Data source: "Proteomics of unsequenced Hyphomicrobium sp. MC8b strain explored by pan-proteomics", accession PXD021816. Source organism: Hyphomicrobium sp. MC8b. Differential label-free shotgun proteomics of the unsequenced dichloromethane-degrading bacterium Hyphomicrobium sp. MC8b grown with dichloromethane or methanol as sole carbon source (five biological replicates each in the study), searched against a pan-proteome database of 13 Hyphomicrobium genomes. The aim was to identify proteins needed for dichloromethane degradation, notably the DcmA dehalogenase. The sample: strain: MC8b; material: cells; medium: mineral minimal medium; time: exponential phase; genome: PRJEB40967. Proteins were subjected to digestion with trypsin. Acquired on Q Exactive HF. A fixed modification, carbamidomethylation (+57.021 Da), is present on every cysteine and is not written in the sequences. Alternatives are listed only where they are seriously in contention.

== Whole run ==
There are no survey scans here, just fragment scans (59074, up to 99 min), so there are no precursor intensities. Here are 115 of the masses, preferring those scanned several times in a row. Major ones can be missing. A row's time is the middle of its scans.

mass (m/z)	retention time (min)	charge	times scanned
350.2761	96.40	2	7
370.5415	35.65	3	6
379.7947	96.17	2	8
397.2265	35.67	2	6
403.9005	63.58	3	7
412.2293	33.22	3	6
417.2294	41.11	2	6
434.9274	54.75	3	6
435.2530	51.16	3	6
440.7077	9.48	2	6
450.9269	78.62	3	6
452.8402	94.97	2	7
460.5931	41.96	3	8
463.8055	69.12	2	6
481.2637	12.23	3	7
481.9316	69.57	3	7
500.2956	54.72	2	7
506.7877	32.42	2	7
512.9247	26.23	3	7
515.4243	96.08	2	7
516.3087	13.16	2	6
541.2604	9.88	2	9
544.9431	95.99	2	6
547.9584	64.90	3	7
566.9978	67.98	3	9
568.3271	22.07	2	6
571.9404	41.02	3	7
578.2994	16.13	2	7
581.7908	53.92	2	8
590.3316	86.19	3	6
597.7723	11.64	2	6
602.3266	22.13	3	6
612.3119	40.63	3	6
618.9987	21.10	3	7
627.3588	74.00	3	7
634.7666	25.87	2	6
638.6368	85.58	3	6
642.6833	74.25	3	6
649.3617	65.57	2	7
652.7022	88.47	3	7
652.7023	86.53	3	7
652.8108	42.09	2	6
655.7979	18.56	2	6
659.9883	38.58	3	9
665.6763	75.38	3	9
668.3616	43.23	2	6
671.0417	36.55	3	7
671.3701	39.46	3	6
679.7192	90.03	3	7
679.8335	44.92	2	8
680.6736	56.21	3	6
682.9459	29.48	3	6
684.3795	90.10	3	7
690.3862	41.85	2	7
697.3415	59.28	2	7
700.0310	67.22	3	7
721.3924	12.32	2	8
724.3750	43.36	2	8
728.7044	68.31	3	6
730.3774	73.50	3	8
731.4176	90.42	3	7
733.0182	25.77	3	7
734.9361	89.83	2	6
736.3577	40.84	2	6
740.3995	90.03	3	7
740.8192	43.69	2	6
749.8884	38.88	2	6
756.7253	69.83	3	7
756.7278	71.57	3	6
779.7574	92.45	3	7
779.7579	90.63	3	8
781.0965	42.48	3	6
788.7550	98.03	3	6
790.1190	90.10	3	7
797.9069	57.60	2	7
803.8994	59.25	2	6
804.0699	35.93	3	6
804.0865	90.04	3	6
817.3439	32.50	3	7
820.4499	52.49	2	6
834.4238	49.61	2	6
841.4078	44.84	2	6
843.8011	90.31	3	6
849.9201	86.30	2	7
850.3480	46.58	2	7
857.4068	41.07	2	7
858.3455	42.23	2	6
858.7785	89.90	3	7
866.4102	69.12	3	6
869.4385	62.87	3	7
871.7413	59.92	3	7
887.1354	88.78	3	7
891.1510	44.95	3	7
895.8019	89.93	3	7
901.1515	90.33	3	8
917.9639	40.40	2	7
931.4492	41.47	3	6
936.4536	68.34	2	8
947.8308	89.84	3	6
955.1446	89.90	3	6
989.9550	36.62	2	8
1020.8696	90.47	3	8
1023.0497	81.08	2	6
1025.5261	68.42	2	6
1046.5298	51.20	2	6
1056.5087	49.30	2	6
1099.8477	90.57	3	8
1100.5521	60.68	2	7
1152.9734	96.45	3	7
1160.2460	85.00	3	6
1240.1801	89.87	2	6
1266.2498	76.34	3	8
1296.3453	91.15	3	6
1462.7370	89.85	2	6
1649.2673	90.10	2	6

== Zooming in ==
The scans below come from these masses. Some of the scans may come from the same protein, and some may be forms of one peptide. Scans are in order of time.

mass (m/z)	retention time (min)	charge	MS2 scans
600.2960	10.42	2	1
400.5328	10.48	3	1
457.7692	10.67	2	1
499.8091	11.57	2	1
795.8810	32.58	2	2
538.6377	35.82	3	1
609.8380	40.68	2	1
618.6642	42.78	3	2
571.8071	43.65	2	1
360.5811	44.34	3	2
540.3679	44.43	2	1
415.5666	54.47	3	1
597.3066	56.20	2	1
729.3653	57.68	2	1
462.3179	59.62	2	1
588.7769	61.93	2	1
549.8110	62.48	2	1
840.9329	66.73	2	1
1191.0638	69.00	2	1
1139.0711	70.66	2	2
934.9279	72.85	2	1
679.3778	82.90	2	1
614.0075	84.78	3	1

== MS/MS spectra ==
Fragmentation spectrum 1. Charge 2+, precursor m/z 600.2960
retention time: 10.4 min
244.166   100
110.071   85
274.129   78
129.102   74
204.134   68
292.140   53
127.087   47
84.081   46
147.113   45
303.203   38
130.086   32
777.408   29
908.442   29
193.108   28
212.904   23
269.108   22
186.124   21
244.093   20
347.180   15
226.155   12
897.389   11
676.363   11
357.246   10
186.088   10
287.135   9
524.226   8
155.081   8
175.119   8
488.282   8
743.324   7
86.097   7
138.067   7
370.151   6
Peak labels: 147.11 = y1; 204.13 = y2; 303.20 = y3; 488.28 = y5; 676.36 = y7; 777.41 = y8; 908.44 = y9; 155.08 = b2; 292.14 = b3; 524.23 = b5; 897.39 = b9; 129.10 = y1-H2O; 130.09 = y1-NH3; 186.12 = y2-H2O; 274.13 = b3-H2O; 127.09 = a2; 186.09 = internal-GQ; 269.11 = internal-HM; 287.14 = internal-TGQ; 370.15 = internal-HMT; 84.08 = immonium K-NH3; 110.07 = immonium H
Call: GPHMTSTGQVGK, confident, 99%
Protein: Threonine--tRNA ligase (thrS, A0A1I7NWN7, Hyphomicrobium facile)

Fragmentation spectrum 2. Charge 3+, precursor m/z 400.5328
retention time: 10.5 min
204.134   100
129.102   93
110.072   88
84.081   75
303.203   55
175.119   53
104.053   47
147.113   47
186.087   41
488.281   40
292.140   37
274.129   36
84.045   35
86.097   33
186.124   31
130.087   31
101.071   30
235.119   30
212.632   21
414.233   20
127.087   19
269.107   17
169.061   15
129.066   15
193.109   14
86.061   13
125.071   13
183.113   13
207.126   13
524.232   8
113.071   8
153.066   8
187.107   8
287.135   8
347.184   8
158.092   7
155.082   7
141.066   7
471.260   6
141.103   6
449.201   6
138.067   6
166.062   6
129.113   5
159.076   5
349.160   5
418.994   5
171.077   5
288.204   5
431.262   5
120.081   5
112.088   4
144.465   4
The same neutral mass as scan 1, in a different charge state and at about the same time. Recurring here: that scan's b2, b3, b5, y1, y2, y3 and y5.
Peak labels: 147.11 = y1; 204.13 = y2; 303.20 = y3; 431.26 = y4; 488.28 = y5; 155.08 = b2; 292.14 = b3; 524.23 = b5; 449.20 = b9++; 129.10 = y1-H2O; 130.09 = y1-NH3; 186.12 = y2-H2O; 187.11 = y2-NH3; 414.23 = y4-NH3; 471.26 = y5-NH3; 274.13 = b3-H2O; 127.09 = a2; 141.07 = internal-TG-H2O; 158.09 = internal-GQ-CO; 159.08 = internal-TG; 186.09 = internal-GQ; 207.13 = internal-PH-CO; 235.12 = internal-PH; 269.11 = internal-HM; 287.14 = internal-TGQ; 84.05 = immonium Q-NH3; 84.08 = immonium K-NH3; 101.07 = immonium Q; 104.05 = immonium M; 110.07 = immonium H
Call: GPHMTSTGQVGK, confident, 99%
Protein: Threonine--tRNA ligase (thrS, A0A1I7NWN7, Hyphomicrobium facile)

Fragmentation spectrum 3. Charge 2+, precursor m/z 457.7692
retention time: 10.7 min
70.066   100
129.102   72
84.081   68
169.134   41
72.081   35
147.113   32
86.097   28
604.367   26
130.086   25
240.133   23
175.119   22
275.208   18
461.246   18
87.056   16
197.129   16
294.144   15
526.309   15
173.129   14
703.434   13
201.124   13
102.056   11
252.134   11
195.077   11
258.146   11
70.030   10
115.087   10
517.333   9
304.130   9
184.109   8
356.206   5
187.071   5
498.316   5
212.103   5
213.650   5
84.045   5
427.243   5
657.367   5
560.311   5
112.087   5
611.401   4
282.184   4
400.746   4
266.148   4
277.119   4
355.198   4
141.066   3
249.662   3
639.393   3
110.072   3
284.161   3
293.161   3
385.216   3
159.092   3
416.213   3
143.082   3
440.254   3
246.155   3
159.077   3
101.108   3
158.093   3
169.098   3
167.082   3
Peak labels: 147.11 = y1; 275.21 = y2; 517.33 = y4; 604.37 = y5; 703.43 = y6; 400.75 = y7++; 212.10 = b2; 129.10 = y1-H2O; 130.09 = y1-NH3; 195.08 = b2-NH3; 293.16 = b3-H2O; 294.14 = b3-NH3; 87.06 = a1; 184.11 = a2; 169.13 = internal-PV-CO; 173.13 = internal-SL-CO; 197.13 = internal-PV; 201.12 = internal-SL; 240.13 = internal-EK-H2O; 258.15 = internal-EK; 266.15 = internal-PVS-H2O; 284.16 = internal-PVS; 70.07 = immonium P; 72.08 = immonium V; 84.05 = immonium E-H2O; 84.08 = immonium K-NH3; 86.10 = immonium L/I; 101.11 = immonium K; 102.06 = immonium E
Call: NPVSLEKK, fairly confident, 95%
Protein: Pyrroloquinoline-quinone synthase (pqqC, N0B6S0, Hyphomicrobium denitrificans)

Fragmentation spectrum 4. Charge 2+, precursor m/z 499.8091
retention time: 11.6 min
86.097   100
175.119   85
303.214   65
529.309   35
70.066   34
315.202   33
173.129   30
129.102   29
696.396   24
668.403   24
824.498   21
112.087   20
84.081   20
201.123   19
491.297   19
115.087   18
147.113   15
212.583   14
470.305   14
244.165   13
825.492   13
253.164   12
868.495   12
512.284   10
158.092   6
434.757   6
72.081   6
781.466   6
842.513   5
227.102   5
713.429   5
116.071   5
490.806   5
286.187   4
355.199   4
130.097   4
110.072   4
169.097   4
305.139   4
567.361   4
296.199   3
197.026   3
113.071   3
Peak labels: 175.12 = y1; 303.21 = y2; 529.31 = y4; 201.12 = b2; 470.31 = b4; 567.36 = b5; 824.50 = b7; 158.09 = y1-NH3; 286.19 = y2-NH3; 512.28 = y4-NH3; 781.47 = y6-NH3; 868.50 = y7-NH3; 434.76 = y7-NH3++; 296.20 = b3-H2O; 173.13 = a2; 490.81 = p-H2O++; 491.30 = p-NH3++; 227.10 = internal-PE; 355.20 = internal-PEK; 70.07 = immonium P; 84.08 = immonium K-NH3; 86.10 = immonium L/I; 112.09 = immonium R-NH3
Call: LSLRPEKR, confident, 99%
Protein: a variant or close relative of Threonine--tRNA ligase (thrS, A0A1I7NWN7, Hyphomicrobium facile)

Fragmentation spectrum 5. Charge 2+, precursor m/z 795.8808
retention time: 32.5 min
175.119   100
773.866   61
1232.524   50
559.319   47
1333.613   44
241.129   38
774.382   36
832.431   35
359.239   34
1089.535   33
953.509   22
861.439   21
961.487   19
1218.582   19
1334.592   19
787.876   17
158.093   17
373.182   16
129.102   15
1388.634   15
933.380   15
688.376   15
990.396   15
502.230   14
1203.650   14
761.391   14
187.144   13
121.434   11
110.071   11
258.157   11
Peak labels: 359.24 = y3; 761.39 = y6; 832.43 = y7; 961.49 = y8; 1089.54 = y9; 1218.58 = y10; 1333.61 = y11; 258.16 = b2; 373.18 = b3; 502.23 = b4; 990.40 = b8; 1232.52 = b10; 241.13 = b2-NH3
Call: TRDEQEACVE(me)AVR(me), fairly confident, 85%
Protein: a variant or close relative of Pyrroloquinoline-quinone synthase (pqqC, N0B6S0, Hyphomicrobium denitrificans)

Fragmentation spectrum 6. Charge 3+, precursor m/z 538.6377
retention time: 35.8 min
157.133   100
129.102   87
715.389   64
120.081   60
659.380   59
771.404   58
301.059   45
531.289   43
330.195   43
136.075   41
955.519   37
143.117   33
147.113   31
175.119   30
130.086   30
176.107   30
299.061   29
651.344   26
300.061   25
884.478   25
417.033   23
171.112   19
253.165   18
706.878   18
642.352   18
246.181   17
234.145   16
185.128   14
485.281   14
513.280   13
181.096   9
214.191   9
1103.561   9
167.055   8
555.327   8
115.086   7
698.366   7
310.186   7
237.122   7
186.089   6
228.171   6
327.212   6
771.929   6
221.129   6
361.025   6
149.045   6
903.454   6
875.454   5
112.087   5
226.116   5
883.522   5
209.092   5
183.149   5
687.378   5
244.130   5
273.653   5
Peak labels: 147.11 = y1; 273.65 = y4++; 659.38 = y5; 330.20 = y5++; 875.45 = y7; 1103.56 = y9; 715.39 = y12++; 771.93 = y13++; 185.13 = b2; 955.52 = b9; 129.10 = y1-H2O; 130.09 = y1-NH3; 642.35 = y5-NH3; 706.88 = y12-NH3++; 157.13 = a2; 327.21 = internal-GLR; 513.28 = internal-LRNE; 112.09 = immonium R-NH3
Call: ALGLRVETDLRNEK, confident, 98%
Protein: a variant or close relative of Threonine--tRNA ligase (thrS, A0A1I7NWN7, Hyphomicrobium facile)

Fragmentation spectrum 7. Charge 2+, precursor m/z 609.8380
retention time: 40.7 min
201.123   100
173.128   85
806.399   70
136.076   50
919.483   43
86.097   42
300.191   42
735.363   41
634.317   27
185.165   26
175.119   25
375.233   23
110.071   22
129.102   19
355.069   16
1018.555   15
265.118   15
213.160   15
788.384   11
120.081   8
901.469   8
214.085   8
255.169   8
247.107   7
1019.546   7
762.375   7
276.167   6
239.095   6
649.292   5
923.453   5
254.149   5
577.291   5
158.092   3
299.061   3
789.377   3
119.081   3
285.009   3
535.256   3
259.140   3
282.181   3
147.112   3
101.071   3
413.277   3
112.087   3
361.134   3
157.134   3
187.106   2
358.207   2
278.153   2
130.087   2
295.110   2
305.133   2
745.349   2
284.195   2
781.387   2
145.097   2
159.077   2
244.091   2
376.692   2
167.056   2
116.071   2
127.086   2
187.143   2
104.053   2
Peak labels: 175.12 = y1; 276.17 = y2; 375.23 = y3; 577.29 = y5; 634.32 = y6; 735.36 = y7; 806.40 = y8; 919.48 = y9; 1018.56 = y10; 201.12 = b2; 300.19 = b3; 413.28 = b4; 158.09 = y1-NH3; 259.14 = y2-NH3; 358.21 = y3-NH3; 788.38 = y8-H2O; 789.38 = y8-NH3; 901.47 = y9-H2O; 282.18 = b3-H2O; 173.13 = a2; 159.08 = internal-TG; 185.17 = internal-IV-CO; 213.16 = internal-IV; 284.20 = internal-VIA; 361.13 = internal-TGSD; 86.10 = immonium L/I; 112.09 = immonium R-NH3
Call: SIVIATGSDVTR, confident, 99%

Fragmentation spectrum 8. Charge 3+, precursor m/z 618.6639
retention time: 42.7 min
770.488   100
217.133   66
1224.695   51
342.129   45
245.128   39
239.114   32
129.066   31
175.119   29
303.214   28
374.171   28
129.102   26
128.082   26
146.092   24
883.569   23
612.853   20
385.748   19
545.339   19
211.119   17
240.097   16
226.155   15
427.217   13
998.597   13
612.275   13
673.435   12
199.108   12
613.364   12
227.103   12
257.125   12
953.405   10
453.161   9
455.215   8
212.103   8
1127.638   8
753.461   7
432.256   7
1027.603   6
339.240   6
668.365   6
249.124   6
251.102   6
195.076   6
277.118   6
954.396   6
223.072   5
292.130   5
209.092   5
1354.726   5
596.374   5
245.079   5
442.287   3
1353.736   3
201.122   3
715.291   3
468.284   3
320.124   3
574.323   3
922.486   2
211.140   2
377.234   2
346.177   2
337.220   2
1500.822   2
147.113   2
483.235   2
Peak labels: no ion series assigned
Call: unknown

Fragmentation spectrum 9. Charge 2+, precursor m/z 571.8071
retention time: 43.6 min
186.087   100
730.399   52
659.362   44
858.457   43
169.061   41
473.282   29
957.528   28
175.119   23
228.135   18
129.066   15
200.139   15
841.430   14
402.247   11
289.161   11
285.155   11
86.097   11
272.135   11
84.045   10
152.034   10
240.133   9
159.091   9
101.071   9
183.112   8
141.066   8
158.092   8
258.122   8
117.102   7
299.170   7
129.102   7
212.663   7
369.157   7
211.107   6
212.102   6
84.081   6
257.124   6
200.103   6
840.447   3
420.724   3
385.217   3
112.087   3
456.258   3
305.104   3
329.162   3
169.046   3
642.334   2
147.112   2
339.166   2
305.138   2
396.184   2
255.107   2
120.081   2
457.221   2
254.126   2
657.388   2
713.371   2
Peak labels: 175.12 = y1; 289.16 = y2; 402.25 = y3; 473.28 = y4; 659.36 = y5; 730.40 = y6; 858.46 = y7; 957.53 = y8; 186.09 = b2; 285.16 = b3; 272.14 = y2-NH3; 385.22 = y3-NH3; 456.26 = y4-NH3; 642.33 = y5-NH3; 713.37 = y6-NH3; 841.43 = y7-NH3; 169.06 = b2-NH3; 396.18 = b4-NH3; 158.09 = a2; 200.10 = internal-QA; 200.14 = internal-QV-CO; 228.14 = internal-QV; 258.12 = internal-AW; 299.17 = internal-VQA; 329.16 = internal-AWA; 457.22 = internal-QAWA; 84.05 = immonium Q-NH3; 86.10 = immonium L/I; 101.07 = immonium Q; 112.09 = immonium R-NH3; 159.09 = immonium W
Call: GQVQAWALNR, confident, 99%
Protein: Pyrroloquinoline-quinone synthase (pqqC, N0B6S0, Hyphomicrobium denitrificans)

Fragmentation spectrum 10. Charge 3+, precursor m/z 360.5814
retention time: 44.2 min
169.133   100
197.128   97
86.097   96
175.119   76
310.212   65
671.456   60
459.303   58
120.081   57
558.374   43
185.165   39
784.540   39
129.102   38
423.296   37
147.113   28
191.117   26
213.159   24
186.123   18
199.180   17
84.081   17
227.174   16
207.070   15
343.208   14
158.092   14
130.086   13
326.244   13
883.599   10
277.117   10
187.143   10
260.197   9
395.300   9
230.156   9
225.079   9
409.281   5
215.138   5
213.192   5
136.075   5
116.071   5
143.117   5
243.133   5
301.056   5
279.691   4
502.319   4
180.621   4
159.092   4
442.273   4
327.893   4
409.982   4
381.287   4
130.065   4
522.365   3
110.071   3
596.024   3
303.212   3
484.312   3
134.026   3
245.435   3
Peak labels: 175.12 = y1; 303.21 = y2; 180.62 = y3++; 459.30 = y4; 230.16 = y4++; 558.37 = y5; 279.69 = y5++; 671.46 = y6; 784.54 = y7; 197.13 = b2; 409.28 = b4; 522.37 = b5; 158.09 = y1-NH3; 343.21 = y3-NH3; 442.27 = y4-NH3; 169.13 = a2; 381.29 = a4; 185.17 = internal-VL-CO; 186.12 = internal-GK; 199.18 = internal-LL-CO; 213.16 = internal-VL; 227.17 = internal-LL; 310.21 = internal-PVL; 326.24 = internal-VLL; 423.30 = internal-PVLL; 84.08 = immonium K-NH3; 86.10 = immonium L/I
Call: VPVLLVVGKR, confident, 99%
Protein: a variant or close relative of Threonine--tRNA ligase (thrS, A0A1I7NWN7, Hyphomicrobium facile)

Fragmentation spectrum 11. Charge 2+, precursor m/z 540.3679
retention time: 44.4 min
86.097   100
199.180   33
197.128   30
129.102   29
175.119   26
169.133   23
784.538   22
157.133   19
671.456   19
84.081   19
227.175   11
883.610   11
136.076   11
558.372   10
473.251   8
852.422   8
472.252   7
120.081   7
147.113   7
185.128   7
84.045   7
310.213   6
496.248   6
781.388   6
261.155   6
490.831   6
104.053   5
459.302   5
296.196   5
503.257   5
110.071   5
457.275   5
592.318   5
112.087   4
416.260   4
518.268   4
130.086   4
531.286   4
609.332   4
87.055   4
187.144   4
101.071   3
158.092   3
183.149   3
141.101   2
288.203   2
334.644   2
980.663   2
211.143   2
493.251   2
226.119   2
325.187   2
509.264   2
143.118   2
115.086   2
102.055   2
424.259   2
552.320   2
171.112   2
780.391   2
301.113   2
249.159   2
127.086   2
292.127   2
Same neutral mass as scan 10, at another charge and at about the same time. Shared peaks include scan 10's b2, y1, y4, y5, y6 and y7.
Peak labels: 175.12 = y1; 459.30 = y4; 558.37 = y5; 671.46 = y6; 784.54 = y7; 883.61 = y8; 980.66 = y9; 490.83 = y9++; 197.13 = b2; 296.20 = b3; 158.09 = y1-NH3; 169.13 = a2; 199.18 = internal-LL-CO; 227.18 = internal-LL; 310.21 = internal-PVL; 84.08 = immonium K-NH3; 86.10 = immonium L/I; 112.09 = immonium R-NH3
Call: VPVLLVVGKR, confident, 99%
Protein: a variant or close relative of Threonine--tRNA ligase (thrS, A0A1I7NWN7, Hyphomicrobium facile)

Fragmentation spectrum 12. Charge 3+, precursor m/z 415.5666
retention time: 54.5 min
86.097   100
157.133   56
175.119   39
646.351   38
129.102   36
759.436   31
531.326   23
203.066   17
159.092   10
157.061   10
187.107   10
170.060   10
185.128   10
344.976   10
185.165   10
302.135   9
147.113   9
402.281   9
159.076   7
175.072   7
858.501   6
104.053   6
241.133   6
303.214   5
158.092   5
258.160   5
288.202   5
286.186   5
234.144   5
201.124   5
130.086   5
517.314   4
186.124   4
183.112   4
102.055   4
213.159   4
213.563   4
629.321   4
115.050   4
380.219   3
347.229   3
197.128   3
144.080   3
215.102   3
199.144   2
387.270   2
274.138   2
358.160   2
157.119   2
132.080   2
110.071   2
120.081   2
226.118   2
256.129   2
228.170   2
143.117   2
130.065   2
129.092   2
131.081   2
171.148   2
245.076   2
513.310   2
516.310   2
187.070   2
Peak labels: 175.12 = y1; 303.21 = y2; 402.28 = y3; 531.33 = y4; 646.35 = y5; 759.44 = y6; 380.22 = y6++; 858.50 = y7; 185.13 = b2; 158.09 = y1-NH3; 286.19 = y2-NH3; 513.31 = y4-H2O; 629.32 = y5-NH3; 157.13 = a2; 175.07 = internal-SD-CO; 183.11 = internal-LS-H2O; 185.17 = internal-VL-CO; 187.11 = internal-DV-CO; 201.12 = internal-LS; 203.07 = internal-SD; 213.16 = internal-VL; 215.10 = internal-DV; 228.17 = internal-VK; 245.08 = internal-DE; 302.14 = internal-SDV; 358.16 = internal-LDE; 86.10 = immonium L/I; 102.06 = immonium E
Call: ALSDVLDEVKR, confident, 99%
Protein: Threonine--tRNA ligase (thrS, A0A1I7NWN7, Hyphomicrobium facile)

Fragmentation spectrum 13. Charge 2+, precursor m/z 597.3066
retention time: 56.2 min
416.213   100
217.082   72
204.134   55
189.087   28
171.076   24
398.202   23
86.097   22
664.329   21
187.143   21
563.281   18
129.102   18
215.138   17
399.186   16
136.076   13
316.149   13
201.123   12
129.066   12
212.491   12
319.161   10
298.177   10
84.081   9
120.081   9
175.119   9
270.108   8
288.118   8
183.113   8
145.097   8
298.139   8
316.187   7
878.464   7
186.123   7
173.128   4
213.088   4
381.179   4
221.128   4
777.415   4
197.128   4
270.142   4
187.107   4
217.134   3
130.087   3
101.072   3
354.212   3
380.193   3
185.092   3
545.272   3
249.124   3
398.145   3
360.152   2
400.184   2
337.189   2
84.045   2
Peak labels: 204.13 = y2; 319.16 = y3; 416.21 = y4; 563.28 = y5; 664.33 = y6; 777.42 = y7; 878.46 = y8; 217.08 = b2; 316.15 = b3; 129.10 = y1-H2O; 130.09 = y1-NH3; 186.12 = y2-H2O; 187.11 = y2-NH3; 398.20 = y4-H2O; 545.27 = y5-H2O; 298.14 = b3-H2O; 399.19 = b4-H2O; 189.09 = a2; 173.13 = internal-VT-CO; 183.11 = internal-VT-H2O; 185.09 = internal-PD-CO; 187.14 = internal-TI-CO; 197.13 = internal-TI-H2O; 201.12 = internal-VT; 213.09 = internal-PD; 215.14 = internal-TI; 221.13 = internal-TF-CO; 249.12 = internal-TF; 270.11 = internal-PDG; 298.18 = internal-TIT-H2O; 316.19 = internal-TIT; 360.15 = internal-FPD; 84.08 = immonium K-NH3; 86.10 = immonium L/I; 120.08 = immonium F
Call: TDVTITFPDGK, confident, 99%
Protein: Threonine--tRNA ligase (thrS, A0A1I7NWN7, Hyphomicrobium facile)

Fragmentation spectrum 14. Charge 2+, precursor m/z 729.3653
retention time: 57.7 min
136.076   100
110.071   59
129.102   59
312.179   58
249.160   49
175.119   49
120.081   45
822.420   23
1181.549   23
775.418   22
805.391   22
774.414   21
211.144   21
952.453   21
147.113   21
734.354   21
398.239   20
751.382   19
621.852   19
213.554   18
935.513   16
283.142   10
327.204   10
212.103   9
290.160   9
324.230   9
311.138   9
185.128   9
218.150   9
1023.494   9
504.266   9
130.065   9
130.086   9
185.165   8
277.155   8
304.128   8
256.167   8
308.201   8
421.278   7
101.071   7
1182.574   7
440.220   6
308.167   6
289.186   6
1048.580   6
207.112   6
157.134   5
Peak labels: 147.11 = y1; 504.27 = y4; 734.35 = y6; 805.39 = y7; 952.45 = y8; 1023.49 = y9; 1181.55 = y11; 277.16 = b2; 129.10 = y1-H2O; 130.09 = y1-NH3; 249.16 = a2; 120.08 = immonium F; 136.08 = immonium Y
Call: IYGTAFATEDELK, fairly confident, 90%
Protein: Threonine--tRNA ligase (thrS, A0A1I7NWN7, Hyphomicrobium facile)

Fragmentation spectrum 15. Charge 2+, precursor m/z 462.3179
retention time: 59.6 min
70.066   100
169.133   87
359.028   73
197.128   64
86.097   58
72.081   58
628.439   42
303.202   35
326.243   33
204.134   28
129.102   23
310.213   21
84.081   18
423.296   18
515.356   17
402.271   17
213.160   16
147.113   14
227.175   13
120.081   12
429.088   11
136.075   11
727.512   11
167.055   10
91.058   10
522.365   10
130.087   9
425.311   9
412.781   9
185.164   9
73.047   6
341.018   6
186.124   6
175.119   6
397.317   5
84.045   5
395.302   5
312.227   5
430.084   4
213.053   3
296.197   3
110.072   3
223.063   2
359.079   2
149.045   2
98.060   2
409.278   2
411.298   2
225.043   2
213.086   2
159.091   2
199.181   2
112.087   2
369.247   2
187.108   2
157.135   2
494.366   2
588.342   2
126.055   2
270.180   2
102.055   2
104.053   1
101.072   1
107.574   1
Against scan 11, the neutral mass is about 156.10 Da lighter. The peaks in common include scan 11's b2 and b3. Shifted by that mass: scan 11's y4 to 303.20 (y3 here), y5 to 402.27 (y4 here), y6 to 515.36 (y5 here), y7 to 628.44 (y6 here), y8 to 727.51 (y7 here).
Peak labels: 147.11 = y1; 204.13 = y2; 303.20 = y3; 402.27 = y4; 515.36 = y5; 628.44 = y6; 727.51 = y7; 412.78 = y8++; 197.13 = b2; 296.20 = b3; 409.28 = b4; 522.37 = b5; 129.10 = y1-H2O; 130.09 = y1-NH3; 186.12 = y2-H2O; 187.11 = y2-NH3; 169.13 = a2; 494.37 = a5; 185.16 = internal-VL-CO; 199.18 = internal-LL-CO; 213.16 = internal-VL; 227.18 = internal-LL; 310.21 = internal-PVL; 312.23 = internal-LVV; 326.24 = internal-VLL; 369.25 = internal-LVVG; 423.30 = internal-PVLL; 425.31 = internal-VLLV; 70.07 = immonium P; 72.08 = immonium V; 84.08 = immonium K-NH3; 86.10 = immonium L/I
Call: VPVLLVVGK, confident, 99%
Protein: a variant or close relative of Threonine--tRNA ligase (thrS, A0A1I7NWN7, Hyphomicrobium facile)

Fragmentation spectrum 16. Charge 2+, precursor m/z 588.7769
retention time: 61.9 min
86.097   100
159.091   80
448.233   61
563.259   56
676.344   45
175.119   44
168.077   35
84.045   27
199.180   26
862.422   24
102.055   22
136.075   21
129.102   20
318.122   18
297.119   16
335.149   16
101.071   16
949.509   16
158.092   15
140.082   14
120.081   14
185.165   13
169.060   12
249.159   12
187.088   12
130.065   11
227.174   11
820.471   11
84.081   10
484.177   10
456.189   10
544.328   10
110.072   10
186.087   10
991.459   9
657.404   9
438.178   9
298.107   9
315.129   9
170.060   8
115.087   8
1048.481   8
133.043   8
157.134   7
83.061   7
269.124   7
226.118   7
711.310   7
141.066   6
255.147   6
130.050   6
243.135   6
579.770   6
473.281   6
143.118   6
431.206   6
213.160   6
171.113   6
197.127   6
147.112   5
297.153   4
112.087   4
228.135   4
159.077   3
Peak labels: 175.12 = y1; 335.15 = y2; 448.23 = y3; 563.26 = y4; 676.34 = y5; 862.42 = y6; 991.46 = y7; 1048.48 = y8; 186.09 = b2; 315.13 = b3; 318.12 = y2-NH3; 431.21 = y3-NH3; 168.08 = b2-H2O; 169.06 = b2-NH3; 297.12 = b3-H2O; 298.11 = b3-NH3; 484.18 = b4-NH3; 711.31 = b6-H2O; 101.07 = a1; 158.09 = a2; 579.77 = p-H2O++; 84.05 = immonium E-H2O; 86.10 = immonium L/I; 102.06 = immonium E; 112.09 = immonium R-NH3; 133.04 = immonium C(cam); 159.09 = immonium W
Call: QGEWLDLCR, confident, 99%
Protein: Threonine--tRNA ligase (thrS, A0A1I7NWN7, Hyphomicrobium facile)
Probably co-isolated: ILEYLAVQAR, charge 2, m/z 588.34; its peaks: 227.17 = b2; 473.28 = y4; 657.40 = y6; 820.47 = y7; 949.51 = y8

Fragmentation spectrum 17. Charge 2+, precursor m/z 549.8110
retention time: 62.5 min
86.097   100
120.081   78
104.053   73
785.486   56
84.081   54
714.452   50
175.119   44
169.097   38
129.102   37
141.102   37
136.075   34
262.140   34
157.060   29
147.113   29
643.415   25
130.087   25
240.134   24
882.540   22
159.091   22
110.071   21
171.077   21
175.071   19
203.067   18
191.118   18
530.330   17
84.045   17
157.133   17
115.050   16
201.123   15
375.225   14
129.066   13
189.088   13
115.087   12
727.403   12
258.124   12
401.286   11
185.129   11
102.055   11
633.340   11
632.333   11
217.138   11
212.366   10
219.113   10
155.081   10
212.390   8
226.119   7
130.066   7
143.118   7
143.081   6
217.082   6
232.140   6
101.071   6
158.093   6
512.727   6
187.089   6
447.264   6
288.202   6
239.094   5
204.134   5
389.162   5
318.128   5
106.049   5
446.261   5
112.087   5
Peak labels: 175.12 = y1; 288.20 = y2; 401.29 = y3; 530.33 = y4; 643.42 = y5; 714.45 = y6; 785.49 = y7; 882.54 = y8; 217.08 = b2; 158.09 = y1-NH3; 189.09 = a2; 240.13 = internal-PAA; 84.05 = immonium E-H2O; 86.10 = immonium L/I; 102.06 = immonium E; 112.09 = immonium R-NH3
Call: TDPAALELIR, confident, 99%
Protein: Threonine--tRNA ligase (thrS, A0A1I7NWN7, Hyphomicrobium facile)

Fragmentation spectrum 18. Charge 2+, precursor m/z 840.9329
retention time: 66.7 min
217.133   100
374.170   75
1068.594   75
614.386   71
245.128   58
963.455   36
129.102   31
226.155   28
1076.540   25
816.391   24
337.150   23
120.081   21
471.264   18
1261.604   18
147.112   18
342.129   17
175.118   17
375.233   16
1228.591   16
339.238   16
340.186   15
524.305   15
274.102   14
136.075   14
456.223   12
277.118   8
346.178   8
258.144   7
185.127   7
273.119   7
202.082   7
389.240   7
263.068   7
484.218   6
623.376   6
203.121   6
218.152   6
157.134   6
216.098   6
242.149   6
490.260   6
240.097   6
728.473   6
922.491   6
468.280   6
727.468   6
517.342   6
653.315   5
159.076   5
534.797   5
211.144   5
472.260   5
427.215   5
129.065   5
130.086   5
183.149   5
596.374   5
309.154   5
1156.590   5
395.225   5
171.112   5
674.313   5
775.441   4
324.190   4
Peak labels: 147.11 = y1; 389.24 = y3; 614.39 = y5; 727.47 = y6; 1068.59 = y9; 534.80 = y9++; 240.10 = b2; 337.15 = b3; 484.22 = b4; 129.10 = y1-H2O; 130.09 = y1-NH3; 258.14 = y2-H2O; 596.37 = y5-H2O; 309.15 = a3; 456.22 = a4; 339.24 = internal-IPK; 342.13 = internal-PED; 374.17 = internal-PFE; 468.28 = internal-PKIE; 120.08 = immonium F
Call: (pyro)-QQPFEPEDIPKIEK, fairly confident, 90%
Protein: a variant or close relative of Threonine--tRNA ligase (thrS, A0A1I7NWN7, Hyphomicrobium facile)

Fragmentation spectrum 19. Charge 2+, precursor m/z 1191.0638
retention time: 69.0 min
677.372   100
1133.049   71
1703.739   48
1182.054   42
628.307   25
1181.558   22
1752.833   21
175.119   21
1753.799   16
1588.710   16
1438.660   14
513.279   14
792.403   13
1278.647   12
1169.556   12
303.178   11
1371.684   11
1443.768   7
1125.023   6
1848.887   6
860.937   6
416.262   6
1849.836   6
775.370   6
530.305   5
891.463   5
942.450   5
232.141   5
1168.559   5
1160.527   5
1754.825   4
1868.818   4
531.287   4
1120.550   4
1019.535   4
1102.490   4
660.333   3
Peak labels: 175.12 = y1; 232.14 = y2; 303.18 = y3; 416.26 = y4; 530.31 = y5; 677.37 = y6; 792.40 = y7; 891.46 = y8; 1019.54 = y9; 1278.65 = y12; 1438.66 = y13; 1752.83 = y15; 1133.05 = y20++; 513.28 = b5; 628.31 = b6; 942.45 = b8; 1102.49 = b9; 1588.71 = b14; 1703.74 = b15; 775.37 = y7-NH3; 1849.84 = y16-H2O; 1181.56 = p-H2O++; 1182.05 = p-NH3++
Call: DAIGRDWQCGTTQVDFNLAGR picked at isotope +1, confident, 99%
Protein: Threonine--tRNA ligase (thrS, A0A1I7NWN7, Hyphomicrobium facile)

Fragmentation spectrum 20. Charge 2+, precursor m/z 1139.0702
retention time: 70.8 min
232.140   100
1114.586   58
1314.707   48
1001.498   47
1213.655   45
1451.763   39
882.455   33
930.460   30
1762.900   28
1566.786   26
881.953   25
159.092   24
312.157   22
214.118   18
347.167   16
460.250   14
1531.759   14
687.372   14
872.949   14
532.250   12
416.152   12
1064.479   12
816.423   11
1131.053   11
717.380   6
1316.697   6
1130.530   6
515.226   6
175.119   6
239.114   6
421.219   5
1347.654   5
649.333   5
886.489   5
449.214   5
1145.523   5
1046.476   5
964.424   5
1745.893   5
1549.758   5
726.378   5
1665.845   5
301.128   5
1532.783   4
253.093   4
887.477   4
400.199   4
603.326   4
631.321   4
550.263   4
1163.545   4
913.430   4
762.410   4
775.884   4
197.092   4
Peak labels: 175.12 = y1; 232.14 = y2; 347.17 = y3; 460.25 = y4; 687.37 = y6; 816.42 = y7; 930.46 = y8; 1001.50 = y9; 1114.59 = y10; 1213.66 = y11; 1314.71 = y12; 1451.76 = y13; 726.38 = y13++; 1566.79 = y14; 1665.85 = y15; 1762.90 = y16; 881.95 = y16++; 214.12 = b2; 400.20 = b3; 515.23 = b4; 1064.48 = b9; 1163.55 = b10; 1347.65 = b12; 913.43 = y8-NH3; 649.33 = y12-NH3++; 717.38 = y13-H2O++; 1549.76 = y14-NH3; 1745.89 = y16-NH3; 872.95 = y16-H2O++; 197.09 = b2-NH3; 1046.48 = b9-H2O; 1145.52 = b10-H2O; 239.11 = internal-HT; 253.09 = internal-DH; 301.13 = internal-NW; 312.16 = internal-DPV; 416.15 = internal-NWD; 449.21 = internal-PVDH; 550.26 = internal-PVDHT; 159.09 = immonium W; 882.46 = y16++ isotope
Call: VNWDPVDHTVLANEQVIDGR, confident, 99%

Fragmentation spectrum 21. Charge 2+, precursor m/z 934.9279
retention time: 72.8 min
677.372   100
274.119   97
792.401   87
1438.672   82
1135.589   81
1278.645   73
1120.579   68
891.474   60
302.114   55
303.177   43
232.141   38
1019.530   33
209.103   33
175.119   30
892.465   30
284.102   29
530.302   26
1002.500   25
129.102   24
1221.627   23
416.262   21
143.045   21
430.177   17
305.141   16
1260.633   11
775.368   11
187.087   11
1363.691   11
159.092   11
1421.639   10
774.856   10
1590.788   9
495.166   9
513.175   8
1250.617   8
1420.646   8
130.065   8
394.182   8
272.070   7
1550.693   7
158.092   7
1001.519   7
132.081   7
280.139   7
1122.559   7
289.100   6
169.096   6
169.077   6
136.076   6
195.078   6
Peak labels: 175.12 = y1; 232.14 = y2; 303.18 = y3; 416.26 = y4; 530.30 = y5; 677.37 = y6; 792.40 = y7; 891.47 = y8; 1019.53 = y9; 1120.58 = y10; 1221.63 = y11; 1278.65 = y12; 1438.67 = y13; 302.11 = b2; 430.18 = b3; 158.09 = y1-NH3; 775.37 = y7-NH3; 1001.52 = y9-H2O; 1002.50 = y9-NH3; 1260.63 = y12-H2O; 1421.64 = y13-NH3; 774.86 = y14-H2O++; 284.10 = b2-H2O; 274.12 = a2; 289.10 = internal-QC; 159.09 = immonium W
Call: DWQCGTTQVDFNLAGR picked at isotope +1, confident, 99%
Protein: Threonine--tRNA ligase (thrS, A0A1I7NWN7, Hyphomicrobium facile)

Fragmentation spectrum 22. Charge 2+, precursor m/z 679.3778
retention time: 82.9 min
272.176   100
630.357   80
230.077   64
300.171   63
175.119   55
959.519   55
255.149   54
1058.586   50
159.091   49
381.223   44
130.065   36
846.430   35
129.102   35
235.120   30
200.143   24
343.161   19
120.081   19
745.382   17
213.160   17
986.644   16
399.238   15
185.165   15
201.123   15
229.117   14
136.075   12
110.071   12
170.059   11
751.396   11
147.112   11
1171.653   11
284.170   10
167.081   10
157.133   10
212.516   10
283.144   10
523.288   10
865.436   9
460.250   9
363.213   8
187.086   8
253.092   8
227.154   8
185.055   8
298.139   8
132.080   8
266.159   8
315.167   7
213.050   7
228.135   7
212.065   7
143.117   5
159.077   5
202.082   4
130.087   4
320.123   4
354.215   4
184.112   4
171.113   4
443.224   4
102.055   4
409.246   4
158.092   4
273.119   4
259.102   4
Peak labels: 175.12 = y1; 460.25 = y4; 630.36 = y6; 745.38 = y7; 846.43 = y8; 959.52 = y9; 1058.59 = y10; 1171.65 = y11; 300.17 = b2; 399.24 = b3; 158.09 = y1-NH3; 273.12 = y2-NH3; 443.22 = y4-NH3; 381.22 = b3-H2O; 272.18 = a2; 143.12 = internal-GL-CO; 171.11 = internal-GL; 185.17 = internal-LV-CO; 201.12 = internal-LD-CO; 213.16 = internal-LV; 228.14 = internal-GLG; 229.12 = internal-LD; 343.16 = internal-DGLG; 159.09 = immonium W
Call: WLVLTDGLGLDR, confident, 99%
Protein: Pyrroloquinoline-quinone synthase (pqqC, N0B6S0, Hyphomicrobium denitrificans)

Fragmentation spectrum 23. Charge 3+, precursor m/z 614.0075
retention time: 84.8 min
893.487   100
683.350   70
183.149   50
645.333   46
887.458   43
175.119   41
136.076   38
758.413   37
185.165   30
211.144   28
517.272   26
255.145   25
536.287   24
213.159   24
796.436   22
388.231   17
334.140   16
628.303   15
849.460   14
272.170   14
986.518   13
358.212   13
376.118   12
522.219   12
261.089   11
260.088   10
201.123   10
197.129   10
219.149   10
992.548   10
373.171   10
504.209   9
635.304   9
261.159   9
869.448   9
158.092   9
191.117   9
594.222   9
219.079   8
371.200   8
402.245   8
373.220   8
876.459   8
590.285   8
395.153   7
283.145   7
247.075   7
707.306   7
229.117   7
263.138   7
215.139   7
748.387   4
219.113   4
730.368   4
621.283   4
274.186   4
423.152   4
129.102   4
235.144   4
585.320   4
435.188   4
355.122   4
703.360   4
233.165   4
Peak labels: 175.12 = y1; 272.17 = y2; 373.22 = y3; 536.29 = y4; 683.35 = y5; 796.44 = y6; 893.49 = y7; 992.55 = y8; 213.16 = b2; 585.32 = b6; 748.39 = b7; 158.09 = y1-NH3; 255.15 = y2-NH3; 876.46 = y7-NH3; 730.37 = b7-H2O; 185.17 = a2; 183.15 = internal-PL-CO; 197.13 = internal-VP; 201.12 = internal-LS; 211.14 = internal-PL; 233.17 = internal-LF-CO; 235.14 = internal-YV-CO; 260.09 = internal-SGD; 261.16 = internal-LF; 263.14 = internal-YV; 358.21 = internal-PLF; 373.17 = internal-LSGD; 423.15 = internal-SGDY; 435.19 = internal-GDYV; 136.08 = immonium Y
Call: VLLSGDYVVPLFYTPR picked at isotope +1, confident, 99%
Protein: Peptide/nickel transport system substrate-binding protein (SAMN04488557_3708, A0A1I7NV15, Hyphomicrobium facile)

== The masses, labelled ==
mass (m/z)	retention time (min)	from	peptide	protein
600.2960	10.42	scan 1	GPHMTSTGQVGK	thrS
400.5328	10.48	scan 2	GPHMTSTGQVGK	thrS
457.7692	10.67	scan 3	NPVSLEKK	pqqC
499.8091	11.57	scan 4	LSLRPEKR	a variant or close relative of thrS
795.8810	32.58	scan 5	TRDEQEACVE(me)AVR(me)	a variant or close relative of pqqC
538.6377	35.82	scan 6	ALGLRVETDLRNEK	a variant or close relative of thrS
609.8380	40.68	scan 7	SIVIATGSDVTR	-
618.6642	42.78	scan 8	unknown	-
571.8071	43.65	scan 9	GQVQAWALNR	pqqC
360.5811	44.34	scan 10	VPVLLVVGKR	a variant or close relative of thrS
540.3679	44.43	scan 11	VPVLLVVGKR	a variant or close relative of thrS
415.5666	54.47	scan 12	ALSDVLDEVKR	thrS
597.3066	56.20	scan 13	TDVTITFPDGK	thrS
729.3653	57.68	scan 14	IYGTAFATEDELK	thrS
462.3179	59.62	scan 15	VPVLLVVGK	a variant or close relative of thrS
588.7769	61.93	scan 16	QGEWLDLCR	thrS
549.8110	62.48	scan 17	TDPAALELIR	thrS
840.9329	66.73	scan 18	(pyro)-QQPFEPEDIPKIEK	a variant or close relative of thrS
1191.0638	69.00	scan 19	DAIGRDWQCGTTQVDFNLAGR picked at isotope +1	thrS
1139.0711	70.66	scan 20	VNWDPVDHTVLANEQVIDGR	-
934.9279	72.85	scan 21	DWQCGTTQVDFNLAGR picked at isotope +1	thrS
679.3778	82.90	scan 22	WLVLTDGLGLDR	pqqC
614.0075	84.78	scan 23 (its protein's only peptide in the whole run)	VLLSGDYVVPLFYTPR picked at isotope +1	Peptide/nickel transport system substrate-binding protein (A0A1I7NV15) (rests on one peptide)

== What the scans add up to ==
- Scans 1, 2, 4, 6, 10, 11, 12, 13, 14, 15, 16, 17, 18, 19 and 21: 13 peptides of Threonine--tRNA ligase (thrS, A0A1I7NWN7, Hyphomicrobium facile) or of its close relatives.
- Scans 3, 5, 9 and 22: 4 peptides of Pyrroloquinoline-quinone synthase (pqqC, N0B6S0, Hyphomicrobium denitrificans) or of its close relatives.